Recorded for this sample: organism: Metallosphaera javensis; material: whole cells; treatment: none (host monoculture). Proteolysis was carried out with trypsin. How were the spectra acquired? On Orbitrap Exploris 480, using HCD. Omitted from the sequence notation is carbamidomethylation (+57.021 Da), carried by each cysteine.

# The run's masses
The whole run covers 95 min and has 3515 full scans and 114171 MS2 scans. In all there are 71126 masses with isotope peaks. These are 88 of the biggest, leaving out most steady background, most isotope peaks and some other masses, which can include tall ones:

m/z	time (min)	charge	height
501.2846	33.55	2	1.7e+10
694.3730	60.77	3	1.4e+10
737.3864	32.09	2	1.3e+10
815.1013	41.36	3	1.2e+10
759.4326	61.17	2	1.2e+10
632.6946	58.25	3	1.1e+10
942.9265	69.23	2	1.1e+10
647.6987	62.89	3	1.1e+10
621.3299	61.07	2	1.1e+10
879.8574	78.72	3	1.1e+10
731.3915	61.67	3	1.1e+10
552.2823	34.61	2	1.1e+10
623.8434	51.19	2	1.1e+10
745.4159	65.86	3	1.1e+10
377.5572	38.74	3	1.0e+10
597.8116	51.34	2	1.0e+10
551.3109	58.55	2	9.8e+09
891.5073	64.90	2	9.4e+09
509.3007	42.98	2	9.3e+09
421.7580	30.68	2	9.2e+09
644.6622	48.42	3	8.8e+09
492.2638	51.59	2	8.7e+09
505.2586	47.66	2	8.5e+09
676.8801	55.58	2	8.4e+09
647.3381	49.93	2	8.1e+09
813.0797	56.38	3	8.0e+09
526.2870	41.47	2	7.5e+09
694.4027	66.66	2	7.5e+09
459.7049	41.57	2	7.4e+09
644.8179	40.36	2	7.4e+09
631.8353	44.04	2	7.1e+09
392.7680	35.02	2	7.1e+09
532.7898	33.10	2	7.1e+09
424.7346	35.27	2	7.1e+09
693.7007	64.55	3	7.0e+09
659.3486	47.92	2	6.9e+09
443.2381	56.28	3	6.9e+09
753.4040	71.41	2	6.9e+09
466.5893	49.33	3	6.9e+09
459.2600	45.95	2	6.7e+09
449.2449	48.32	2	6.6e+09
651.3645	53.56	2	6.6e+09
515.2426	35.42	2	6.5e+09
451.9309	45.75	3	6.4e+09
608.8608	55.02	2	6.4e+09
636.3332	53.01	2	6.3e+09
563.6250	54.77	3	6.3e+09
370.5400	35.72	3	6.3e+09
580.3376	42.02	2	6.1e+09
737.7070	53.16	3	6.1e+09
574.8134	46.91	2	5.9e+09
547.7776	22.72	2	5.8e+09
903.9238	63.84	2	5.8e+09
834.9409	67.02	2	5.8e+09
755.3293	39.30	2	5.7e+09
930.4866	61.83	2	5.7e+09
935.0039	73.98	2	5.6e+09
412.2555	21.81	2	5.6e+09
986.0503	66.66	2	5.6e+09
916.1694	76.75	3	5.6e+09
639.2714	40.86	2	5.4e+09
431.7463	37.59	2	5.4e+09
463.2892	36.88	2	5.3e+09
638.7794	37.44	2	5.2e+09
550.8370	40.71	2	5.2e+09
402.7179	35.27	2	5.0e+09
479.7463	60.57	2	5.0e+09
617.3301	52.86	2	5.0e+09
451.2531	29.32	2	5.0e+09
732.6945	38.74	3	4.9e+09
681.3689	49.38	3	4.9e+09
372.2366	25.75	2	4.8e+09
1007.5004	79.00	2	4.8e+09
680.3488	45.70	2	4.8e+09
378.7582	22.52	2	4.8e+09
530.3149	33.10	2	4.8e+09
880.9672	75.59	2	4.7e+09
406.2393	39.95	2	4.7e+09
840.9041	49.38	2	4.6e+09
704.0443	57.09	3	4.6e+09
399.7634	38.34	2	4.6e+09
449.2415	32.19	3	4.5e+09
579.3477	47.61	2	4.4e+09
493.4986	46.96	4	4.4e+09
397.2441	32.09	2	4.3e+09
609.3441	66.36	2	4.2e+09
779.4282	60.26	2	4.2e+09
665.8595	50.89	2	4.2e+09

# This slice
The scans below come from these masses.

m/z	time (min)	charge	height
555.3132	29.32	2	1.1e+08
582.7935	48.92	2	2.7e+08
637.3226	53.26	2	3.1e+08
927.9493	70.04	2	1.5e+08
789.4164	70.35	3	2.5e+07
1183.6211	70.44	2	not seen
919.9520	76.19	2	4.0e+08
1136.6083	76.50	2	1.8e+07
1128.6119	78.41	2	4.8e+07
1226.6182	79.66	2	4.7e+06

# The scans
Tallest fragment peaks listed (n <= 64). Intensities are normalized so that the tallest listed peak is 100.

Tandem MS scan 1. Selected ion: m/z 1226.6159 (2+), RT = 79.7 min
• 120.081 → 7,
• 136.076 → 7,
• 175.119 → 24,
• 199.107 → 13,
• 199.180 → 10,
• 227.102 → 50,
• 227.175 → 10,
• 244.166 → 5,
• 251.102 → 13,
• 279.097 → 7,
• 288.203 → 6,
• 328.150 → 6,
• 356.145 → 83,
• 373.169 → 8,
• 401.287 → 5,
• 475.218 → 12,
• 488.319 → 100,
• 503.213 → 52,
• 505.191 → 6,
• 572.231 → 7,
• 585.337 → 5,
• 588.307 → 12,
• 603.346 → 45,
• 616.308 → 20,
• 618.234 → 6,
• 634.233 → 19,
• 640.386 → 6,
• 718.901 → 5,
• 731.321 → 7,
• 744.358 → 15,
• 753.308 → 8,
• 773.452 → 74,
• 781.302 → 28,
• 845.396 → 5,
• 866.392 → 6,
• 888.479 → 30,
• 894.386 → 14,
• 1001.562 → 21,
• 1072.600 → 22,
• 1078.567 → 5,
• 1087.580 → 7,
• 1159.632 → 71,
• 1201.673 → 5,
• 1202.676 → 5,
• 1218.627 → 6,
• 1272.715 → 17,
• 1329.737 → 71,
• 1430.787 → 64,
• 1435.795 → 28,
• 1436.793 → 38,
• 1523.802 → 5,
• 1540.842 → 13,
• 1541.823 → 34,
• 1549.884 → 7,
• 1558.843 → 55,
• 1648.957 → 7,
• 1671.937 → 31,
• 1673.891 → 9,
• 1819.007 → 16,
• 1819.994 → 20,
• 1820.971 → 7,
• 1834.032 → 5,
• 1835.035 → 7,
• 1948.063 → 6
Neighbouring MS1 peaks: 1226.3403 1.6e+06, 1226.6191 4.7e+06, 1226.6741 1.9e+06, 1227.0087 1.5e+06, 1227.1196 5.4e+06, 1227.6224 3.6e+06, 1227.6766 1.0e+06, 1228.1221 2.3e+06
Candidates:
1. DYPEEFIQTGISAIDGLN[Deamidated]SLLR (99%)
What each peak is:
175.119,y1
288.203,y2
401.287,y3
488.319,y4
603.346,y5
773.452,y7
888.479,y8
1001.562,y9
1072.600,y10
1159.632,y11
1272.715,y12
1329.737,y13
1430.787,y14
1558.843,y15
1671.937,y16
1819.007,y17
1087.580,y20++
279.097,b2
505.191,b4
634.233,b5
781.302,b6
894.386,b7
585.337,y5-H2O
1540.842,y15-H2O
1541.823,y15-NH3
1078.567,y20-H2O++
251.102,a2
753.308,a6
866.392,a7
199.107,int. PE-CO
199.180,int. LL-CO
227.102,int. PE
227.175,int. LL
356.145,int. PEE
373.169,int. GLN[Deamidated]S
503.213,int. PEEF
744.358,int. PEEFIQ
120.081,F immonium
136.076,Y immonium

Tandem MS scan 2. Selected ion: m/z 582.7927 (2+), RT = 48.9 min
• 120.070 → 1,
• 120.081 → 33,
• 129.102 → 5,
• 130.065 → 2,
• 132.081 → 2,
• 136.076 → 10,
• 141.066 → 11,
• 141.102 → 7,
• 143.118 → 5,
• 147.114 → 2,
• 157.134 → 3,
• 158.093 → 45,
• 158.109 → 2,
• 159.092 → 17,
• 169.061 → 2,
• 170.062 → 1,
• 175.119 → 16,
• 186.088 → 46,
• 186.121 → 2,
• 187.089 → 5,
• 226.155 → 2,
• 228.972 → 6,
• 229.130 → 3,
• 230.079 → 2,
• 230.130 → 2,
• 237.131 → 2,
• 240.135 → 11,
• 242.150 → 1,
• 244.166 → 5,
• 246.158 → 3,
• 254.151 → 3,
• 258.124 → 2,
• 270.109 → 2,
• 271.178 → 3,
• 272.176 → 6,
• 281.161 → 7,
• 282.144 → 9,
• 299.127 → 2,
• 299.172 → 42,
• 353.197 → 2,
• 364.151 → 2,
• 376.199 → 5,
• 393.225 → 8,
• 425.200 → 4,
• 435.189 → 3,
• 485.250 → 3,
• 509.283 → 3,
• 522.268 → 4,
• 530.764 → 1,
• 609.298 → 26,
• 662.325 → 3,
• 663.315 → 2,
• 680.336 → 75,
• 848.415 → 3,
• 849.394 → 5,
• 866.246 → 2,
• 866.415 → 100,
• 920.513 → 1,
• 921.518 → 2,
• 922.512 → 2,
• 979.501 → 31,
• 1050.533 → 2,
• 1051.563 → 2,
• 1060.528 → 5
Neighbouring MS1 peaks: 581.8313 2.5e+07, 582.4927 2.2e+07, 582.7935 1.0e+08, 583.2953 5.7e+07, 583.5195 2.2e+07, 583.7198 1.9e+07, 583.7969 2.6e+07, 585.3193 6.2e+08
Candidates: no confident match

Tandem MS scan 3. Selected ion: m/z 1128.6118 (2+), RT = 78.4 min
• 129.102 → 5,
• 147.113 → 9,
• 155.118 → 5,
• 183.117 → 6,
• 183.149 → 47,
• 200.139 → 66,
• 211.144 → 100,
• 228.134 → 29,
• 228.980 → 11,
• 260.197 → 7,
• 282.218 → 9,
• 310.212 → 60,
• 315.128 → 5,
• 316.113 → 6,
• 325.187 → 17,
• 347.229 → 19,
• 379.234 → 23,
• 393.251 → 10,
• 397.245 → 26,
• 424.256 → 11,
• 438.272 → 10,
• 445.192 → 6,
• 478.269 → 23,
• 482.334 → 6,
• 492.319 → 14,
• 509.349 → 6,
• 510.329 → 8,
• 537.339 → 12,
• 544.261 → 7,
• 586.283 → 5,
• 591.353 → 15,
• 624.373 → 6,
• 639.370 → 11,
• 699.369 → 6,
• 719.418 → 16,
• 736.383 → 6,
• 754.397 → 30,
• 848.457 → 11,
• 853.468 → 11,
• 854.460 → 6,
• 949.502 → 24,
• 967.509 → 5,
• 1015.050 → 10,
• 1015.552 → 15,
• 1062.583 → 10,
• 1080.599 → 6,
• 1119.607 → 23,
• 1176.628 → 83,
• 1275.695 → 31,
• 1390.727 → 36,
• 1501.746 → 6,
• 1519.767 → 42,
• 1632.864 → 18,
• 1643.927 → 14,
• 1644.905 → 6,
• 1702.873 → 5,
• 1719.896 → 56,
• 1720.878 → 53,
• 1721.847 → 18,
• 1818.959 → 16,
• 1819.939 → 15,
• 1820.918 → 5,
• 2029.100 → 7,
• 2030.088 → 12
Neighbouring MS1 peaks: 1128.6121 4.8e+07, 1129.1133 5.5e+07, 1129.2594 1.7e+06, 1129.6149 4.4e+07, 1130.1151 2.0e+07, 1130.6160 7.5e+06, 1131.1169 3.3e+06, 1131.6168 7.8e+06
Candidates: no reliable match

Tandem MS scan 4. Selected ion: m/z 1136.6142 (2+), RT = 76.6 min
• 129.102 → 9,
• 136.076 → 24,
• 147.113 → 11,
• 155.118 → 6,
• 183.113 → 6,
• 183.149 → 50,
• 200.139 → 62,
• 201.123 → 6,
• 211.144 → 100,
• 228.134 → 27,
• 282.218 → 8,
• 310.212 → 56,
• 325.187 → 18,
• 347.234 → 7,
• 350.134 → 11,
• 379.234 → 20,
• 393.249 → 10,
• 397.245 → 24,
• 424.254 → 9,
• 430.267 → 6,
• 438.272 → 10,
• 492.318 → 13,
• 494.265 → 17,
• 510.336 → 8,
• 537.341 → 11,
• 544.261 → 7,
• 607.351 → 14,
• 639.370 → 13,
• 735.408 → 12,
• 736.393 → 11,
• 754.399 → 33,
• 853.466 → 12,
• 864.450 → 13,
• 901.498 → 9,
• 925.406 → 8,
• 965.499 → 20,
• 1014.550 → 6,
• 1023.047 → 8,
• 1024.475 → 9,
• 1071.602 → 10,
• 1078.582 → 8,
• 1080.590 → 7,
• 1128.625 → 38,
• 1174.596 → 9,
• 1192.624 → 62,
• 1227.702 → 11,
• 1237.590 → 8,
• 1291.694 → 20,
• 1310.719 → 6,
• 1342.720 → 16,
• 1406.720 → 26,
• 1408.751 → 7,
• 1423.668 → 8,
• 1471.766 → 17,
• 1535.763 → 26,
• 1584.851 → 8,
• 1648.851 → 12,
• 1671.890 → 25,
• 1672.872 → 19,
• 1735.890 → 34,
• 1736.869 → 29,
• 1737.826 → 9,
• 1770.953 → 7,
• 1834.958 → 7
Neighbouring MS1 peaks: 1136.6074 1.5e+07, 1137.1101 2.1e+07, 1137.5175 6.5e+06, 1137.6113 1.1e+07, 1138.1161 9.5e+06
Candidates: no confident match

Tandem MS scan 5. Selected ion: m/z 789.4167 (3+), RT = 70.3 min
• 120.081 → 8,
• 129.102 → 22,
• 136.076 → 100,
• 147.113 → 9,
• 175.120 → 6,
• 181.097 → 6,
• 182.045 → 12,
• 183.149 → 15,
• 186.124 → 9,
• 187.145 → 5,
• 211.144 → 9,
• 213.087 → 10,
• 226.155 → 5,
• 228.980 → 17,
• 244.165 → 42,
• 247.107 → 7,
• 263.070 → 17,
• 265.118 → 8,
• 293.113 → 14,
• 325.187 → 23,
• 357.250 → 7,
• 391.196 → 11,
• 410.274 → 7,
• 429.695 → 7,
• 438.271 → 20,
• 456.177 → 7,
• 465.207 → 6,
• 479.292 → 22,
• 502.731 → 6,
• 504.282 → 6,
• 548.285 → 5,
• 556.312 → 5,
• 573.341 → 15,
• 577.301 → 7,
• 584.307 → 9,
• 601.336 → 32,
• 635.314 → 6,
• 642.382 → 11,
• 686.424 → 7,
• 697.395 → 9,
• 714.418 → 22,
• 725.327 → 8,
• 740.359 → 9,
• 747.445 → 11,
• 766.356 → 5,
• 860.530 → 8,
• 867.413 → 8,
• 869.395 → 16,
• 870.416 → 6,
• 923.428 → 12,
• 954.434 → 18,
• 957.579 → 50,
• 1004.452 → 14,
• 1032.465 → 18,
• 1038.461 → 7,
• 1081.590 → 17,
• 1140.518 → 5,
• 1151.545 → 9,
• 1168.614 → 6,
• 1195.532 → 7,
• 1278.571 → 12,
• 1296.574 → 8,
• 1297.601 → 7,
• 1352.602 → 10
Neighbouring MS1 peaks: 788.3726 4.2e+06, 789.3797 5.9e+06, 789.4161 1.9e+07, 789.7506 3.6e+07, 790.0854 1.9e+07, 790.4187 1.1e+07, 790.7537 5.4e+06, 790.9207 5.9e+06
Candidates:
1. GKVYEYEYYTLPLNLYIPK (99%)
What each peak is:
147.113,y1
244.165,y2
357.250,y3
747.445,y6
860.530,y7
957.579,y8
479.292,y8++
186.124,b2
577.301,b5
740.359,b6
869.395,b7
1032.465,b8
1195.532,b9
1296.574,b10
867.413,b14++
129.102,y1-H2O
226.155,y2-H2O
1278.571,b10-H2O
183.149,int. LP-CO
211.144,int. LP
247.107,int. YT-H2O
265.118,int. YT
293.113,int. YE
325.187,int. PLN
391.196,int. NLY
438.271,int. LPLN
456.177,int. YEY
504.282,int. LNLY
601.336,int. PLNLY
714.418,int. PLNLYI
136.076,Y immonium

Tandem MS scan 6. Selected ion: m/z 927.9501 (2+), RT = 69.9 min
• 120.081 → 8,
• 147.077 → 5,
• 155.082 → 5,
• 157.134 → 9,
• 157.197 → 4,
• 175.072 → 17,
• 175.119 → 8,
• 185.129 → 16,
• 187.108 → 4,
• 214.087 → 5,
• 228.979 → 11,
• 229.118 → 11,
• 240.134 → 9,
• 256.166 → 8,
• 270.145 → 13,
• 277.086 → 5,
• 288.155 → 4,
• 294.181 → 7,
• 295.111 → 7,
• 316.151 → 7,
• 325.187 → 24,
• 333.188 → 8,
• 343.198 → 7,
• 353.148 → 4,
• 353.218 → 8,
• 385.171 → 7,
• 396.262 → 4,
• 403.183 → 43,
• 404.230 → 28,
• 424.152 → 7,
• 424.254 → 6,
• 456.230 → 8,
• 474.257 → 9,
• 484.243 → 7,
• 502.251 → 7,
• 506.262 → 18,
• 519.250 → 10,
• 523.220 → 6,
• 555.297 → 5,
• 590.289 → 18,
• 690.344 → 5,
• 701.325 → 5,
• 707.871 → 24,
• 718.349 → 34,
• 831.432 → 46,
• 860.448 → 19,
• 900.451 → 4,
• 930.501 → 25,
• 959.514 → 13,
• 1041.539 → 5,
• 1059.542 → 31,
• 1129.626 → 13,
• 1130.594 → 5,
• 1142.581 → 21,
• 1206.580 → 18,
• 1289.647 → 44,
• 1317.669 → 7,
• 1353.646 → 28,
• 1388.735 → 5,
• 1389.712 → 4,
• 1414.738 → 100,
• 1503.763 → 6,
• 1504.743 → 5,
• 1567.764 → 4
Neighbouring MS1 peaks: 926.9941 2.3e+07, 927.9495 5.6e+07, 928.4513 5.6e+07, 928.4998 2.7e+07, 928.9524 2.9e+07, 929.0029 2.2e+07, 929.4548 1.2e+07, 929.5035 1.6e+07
Candidates:
1. SSIDVFM[Oxidation]EVIQADAGTR (99%)
What each peak is:
175.119,y1
333.188,y3
404.230,y4
519.250,y5
590.289,y6
718.349,y7
831.432,y8
930.501,y9
1059.542,y10
1206.580,y11
1353.646,y12
175.072,b2
288.155,b3
403.183,b4
502.251,b5
701.325,y7-NH3
1041.539,y10-H2O
1142.581,y11-CH4SO
1289.647,y12-CH4SO
270.145,b3-H2O
385.171,b4-H2O
484.243,b5-H2O
147.077,a2
474.257,a5
229.118,int. ID
277.086,int. M[Oxidation]E
295.111,int. FM[Oxidation]
316.151,int. SID
424.152,int. FM[Oxidation]E
523.220,int. VFM[Oxidation]E
120.081,F immonium
Probably mixed in: ALASVPGMGLVGLSEEGIR (2+), giving b2 185.129, b3 256.166, b4 343.198, y6 690.344, y8 860.448, y9 959.514, y11 1129.626, y14 1414.738

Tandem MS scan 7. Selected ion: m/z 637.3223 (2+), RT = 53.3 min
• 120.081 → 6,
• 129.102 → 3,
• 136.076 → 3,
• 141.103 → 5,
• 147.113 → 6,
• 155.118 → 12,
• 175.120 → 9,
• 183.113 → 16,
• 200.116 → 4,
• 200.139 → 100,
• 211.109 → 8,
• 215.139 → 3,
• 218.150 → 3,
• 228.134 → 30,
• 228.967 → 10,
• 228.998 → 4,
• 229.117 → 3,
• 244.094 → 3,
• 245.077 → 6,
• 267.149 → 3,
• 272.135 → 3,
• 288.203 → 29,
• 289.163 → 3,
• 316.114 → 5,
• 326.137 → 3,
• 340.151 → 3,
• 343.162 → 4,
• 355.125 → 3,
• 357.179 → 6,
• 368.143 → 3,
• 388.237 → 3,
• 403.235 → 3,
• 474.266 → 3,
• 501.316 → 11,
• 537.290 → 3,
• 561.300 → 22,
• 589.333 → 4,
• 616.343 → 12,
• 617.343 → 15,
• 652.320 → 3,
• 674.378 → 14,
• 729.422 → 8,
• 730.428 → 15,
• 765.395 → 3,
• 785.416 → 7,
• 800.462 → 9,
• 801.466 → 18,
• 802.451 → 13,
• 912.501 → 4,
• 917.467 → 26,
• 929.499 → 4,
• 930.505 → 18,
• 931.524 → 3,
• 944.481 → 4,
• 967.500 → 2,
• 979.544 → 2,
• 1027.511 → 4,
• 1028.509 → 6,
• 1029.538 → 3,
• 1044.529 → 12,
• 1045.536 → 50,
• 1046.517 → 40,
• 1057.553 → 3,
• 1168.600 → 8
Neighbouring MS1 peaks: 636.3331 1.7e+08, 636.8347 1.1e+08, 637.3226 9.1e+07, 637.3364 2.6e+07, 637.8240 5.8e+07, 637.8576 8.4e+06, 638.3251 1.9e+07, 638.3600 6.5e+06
Candidates:
1. NLEDQISADLR (99%)
What each peak is:
175.120,y1
288.203,y2
403.235,y3
474.266,y4
561.300,y5
674.378,y6
802.451,y7
917.467,y8
1046.517,y9
228.134,b2
357.179,b3
785.416,y7-NH3
1028.509,y9-H2O
211.109,b2-NH3
340.151,b3-NH3
200.139,a2
229.117,int. DL
244.094,int. DQ
245.077,int. ED

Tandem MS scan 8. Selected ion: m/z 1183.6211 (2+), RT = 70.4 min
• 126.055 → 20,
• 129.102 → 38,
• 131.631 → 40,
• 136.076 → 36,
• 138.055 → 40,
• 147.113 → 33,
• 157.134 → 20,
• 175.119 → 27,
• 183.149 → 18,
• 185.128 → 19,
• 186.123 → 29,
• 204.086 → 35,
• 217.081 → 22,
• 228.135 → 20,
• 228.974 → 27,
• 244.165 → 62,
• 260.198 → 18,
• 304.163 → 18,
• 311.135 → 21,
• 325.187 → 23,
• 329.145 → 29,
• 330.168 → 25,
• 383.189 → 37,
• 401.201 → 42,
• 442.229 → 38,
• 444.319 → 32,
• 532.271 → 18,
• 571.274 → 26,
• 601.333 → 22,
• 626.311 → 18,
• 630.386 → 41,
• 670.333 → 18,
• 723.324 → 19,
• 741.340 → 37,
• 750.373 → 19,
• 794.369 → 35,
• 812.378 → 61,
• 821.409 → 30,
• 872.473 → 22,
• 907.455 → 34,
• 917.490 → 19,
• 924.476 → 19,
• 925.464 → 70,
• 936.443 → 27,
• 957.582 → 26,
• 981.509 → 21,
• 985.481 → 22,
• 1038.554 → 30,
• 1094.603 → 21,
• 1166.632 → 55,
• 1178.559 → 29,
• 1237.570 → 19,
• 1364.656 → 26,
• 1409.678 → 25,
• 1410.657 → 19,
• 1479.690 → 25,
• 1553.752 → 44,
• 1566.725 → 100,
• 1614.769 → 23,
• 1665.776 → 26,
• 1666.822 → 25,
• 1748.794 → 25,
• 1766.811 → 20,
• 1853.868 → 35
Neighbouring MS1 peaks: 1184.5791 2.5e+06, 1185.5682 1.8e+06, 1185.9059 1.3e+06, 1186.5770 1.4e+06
The same neutral mass as scan 5, in a different charge state and at about the same time. Recurring here: scan 5's b2, y1, y2 and y8.
Candidates:
1. GKVYEYEYYTLPLNLYIPK (60%)
2. other (40%)
What each peak is:
147.113,y1
244.165,y2
957.582,y8
186.123,b2
1409.678,b11
129.102,y1-H2O
723.324,b6-NH3
136.076,Y immonium

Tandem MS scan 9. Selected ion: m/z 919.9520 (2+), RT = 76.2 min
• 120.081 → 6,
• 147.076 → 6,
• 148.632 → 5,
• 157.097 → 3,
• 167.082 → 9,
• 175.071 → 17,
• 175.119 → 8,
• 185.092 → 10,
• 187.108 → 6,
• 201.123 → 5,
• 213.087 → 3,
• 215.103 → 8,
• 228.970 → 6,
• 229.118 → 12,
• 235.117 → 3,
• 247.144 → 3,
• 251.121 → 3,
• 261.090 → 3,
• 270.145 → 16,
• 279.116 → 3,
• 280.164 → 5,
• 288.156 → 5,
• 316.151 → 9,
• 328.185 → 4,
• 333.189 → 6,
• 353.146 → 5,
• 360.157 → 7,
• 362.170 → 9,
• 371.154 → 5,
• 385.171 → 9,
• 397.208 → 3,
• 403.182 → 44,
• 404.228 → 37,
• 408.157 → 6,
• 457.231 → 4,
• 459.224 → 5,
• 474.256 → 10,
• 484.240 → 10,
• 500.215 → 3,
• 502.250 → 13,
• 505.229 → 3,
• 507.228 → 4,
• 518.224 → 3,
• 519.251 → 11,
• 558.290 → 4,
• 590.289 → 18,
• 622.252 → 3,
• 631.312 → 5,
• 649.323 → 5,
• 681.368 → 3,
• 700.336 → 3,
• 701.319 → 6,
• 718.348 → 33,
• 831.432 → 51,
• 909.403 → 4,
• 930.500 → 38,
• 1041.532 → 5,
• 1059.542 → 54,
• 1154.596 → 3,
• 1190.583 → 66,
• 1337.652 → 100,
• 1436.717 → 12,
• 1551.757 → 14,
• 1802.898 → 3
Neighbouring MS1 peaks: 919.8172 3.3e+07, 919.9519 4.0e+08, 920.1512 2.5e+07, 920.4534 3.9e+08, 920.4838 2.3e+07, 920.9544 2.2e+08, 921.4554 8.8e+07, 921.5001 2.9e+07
Compared with scan 6, the neutral mass is about 16.00 Da lighter. The peaks in common include scan 6's y3, y4, y5, y6, y7, y8, y9 and y10. Shifted by that mass: scan 6's y11 to 1190.583, y12 to 1337.652.
Candidates:
1. SSIDVFMEVIQADAGTR (99%)
What each peak is:
175.119,y1
333.189,y3
404.228,y4
519.251,y5
590.289,y6
718.348,y7
831.432,y8
930.500,y9
1059.542,y10
1190.583,y11
1337.652,y12
1436.717,y13
1551.757,y14
175.071,b2
288.156,b3
403.182,b4
502.250,b5
649.323,b6
909.403,b8
700.336,y7-H2O
701.319,y7-NH3
1041.532,y10-H2O
270.145,b3-H2O
385.171,b4-H2O
484.240,b5-H2O
631.312,b6-H2O
147.076,a2
474.256,a5
187.108,int. DV-CO
201.123,int. SI
215.103,int. DV
229.118,int. ID
247.144,int. VF
251.121,int. FM-CO
261.090,int. ME
279.116,int. FM
316.151,int. SID
328.185,int. IDV
360.157,int. MEV
362.170,int. DVF
408.157,int. FME
507.228,int. VFME
120.081,F immonium

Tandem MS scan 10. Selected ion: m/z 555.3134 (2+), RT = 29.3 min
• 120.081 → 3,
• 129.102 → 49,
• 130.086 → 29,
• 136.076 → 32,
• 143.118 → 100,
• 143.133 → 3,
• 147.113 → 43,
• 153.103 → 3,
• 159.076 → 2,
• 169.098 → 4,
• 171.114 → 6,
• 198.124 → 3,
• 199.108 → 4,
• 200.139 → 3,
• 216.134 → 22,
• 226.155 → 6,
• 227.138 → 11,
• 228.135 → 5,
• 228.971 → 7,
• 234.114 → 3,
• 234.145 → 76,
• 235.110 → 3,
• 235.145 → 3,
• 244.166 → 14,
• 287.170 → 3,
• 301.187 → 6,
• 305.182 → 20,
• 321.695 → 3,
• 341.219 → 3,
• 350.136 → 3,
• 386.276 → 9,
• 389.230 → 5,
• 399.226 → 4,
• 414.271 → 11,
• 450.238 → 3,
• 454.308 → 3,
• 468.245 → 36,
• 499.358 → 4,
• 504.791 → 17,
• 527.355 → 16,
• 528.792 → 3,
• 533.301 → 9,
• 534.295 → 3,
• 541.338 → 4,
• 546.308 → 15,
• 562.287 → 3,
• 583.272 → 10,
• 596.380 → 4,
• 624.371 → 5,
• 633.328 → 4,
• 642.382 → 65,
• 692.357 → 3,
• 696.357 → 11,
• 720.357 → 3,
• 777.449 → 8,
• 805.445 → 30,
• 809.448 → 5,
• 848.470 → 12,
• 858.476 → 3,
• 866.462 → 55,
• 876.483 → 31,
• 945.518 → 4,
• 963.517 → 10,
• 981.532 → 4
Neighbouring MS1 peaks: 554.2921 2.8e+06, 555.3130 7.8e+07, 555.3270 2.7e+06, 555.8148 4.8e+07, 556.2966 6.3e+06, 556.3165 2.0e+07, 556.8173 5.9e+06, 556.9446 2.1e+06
Candidates:
1. TK[Methyl]GLLDYASK (90%)
What each peak is:
147.113,y1
234.145,y2
305.182,y3
468.245,y4
583.272,y5
696.357,y6
866.462,y8
504.791,y9++
244.166,b2
301.187,b3
414.271,b4
527.355,b5
642.382,b6
321.695,b6++
805.445,b7
876.483,b8
963.517,b9
129.102,y1-H2O
130.086,y1-NH3
216.134,y2-H2O
287.170,y3-H2O
450.238,y4-H2O
226.155,b2-H2O
227.138,b2-NH3
624.371,b6-H2O
858.476,b8-H2O
386.276,a4
499.358,a5
777.449,a7
546.308,parent-H2O++
143.118,int. GL-CO
159.076,int. AS
171.114,int. GL
200.139,int. K[Methyl]G
235.110,int. YA
350.136,int. DYA
399.226,int. GLLD
136.076,Y immonium

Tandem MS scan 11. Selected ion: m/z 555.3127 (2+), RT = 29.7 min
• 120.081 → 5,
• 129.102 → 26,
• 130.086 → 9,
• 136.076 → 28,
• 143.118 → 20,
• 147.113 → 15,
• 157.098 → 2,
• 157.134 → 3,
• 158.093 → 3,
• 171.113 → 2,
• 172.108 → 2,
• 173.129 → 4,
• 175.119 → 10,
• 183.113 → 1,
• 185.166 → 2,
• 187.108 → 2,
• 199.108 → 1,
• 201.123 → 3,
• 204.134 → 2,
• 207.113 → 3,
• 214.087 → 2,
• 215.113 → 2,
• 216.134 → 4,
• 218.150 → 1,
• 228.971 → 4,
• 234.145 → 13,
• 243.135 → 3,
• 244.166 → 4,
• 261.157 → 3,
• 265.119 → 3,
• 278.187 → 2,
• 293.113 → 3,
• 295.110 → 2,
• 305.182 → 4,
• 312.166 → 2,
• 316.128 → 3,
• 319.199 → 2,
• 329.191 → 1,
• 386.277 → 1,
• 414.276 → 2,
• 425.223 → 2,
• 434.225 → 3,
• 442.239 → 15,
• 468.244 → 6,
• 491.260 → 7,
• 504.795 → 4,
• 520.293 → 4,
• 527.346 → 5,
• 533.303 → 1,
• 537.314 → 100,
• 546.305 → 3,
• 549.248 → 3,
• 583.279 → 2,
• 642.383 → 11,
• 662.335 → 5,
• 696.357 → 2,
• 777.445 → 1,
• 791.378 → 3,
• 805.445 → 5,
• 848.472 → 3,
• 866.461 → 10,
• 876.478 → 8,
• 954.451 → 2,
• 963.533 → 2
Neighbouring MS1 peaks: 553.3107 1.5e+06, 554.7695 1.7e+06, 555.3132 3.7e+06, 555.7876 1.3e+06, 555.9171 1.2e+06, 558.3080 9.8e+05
Same precursor as scan 10 and at about the same time. Recurring here: scan 10's y1, y2, y3, y4, y5, y6, y8 and y9++.
Candidates:
1. TK[Methyl]GLLDYASK (90%)
What each peak is:
147.113,y1
234.145,y2
305.182,y3
468.244,y4
583.279,y5
696.357,y6
866.461,y8
504.795,y9++
244.166,b2
414.276,b4
642.383,b6
805.445,b7
876.478,b8
129.102,y1-H2O
130.086,y1-NH3
216.134,y2-H2O
425.223,y8-NH3++
386.277,a4
546.305,parent-H2O++
136.076,Y immonium

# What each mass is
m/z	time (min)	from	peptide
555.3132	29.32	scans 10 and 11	TK[Methyl]GLLDYASK
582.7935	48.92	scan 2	not assigned
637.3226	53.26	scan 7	NLEDQISADLR
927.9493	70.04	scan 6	SSIDVFM[Oxidation]EVIQADAGTR
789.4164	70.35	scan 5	GKVYEYEYYTLPLNLYIPK
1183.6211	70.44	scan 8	GKVYEYEYYTLPLNLYIPK (uncertain)
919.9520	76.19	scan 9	SSIDVFMEVIQADAGTR
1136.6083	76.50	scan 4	not assigned
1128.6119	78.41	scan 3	not assigned
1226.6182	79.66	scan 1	DYPEEFIQTGISAIDGLN[Deamidated]SLLR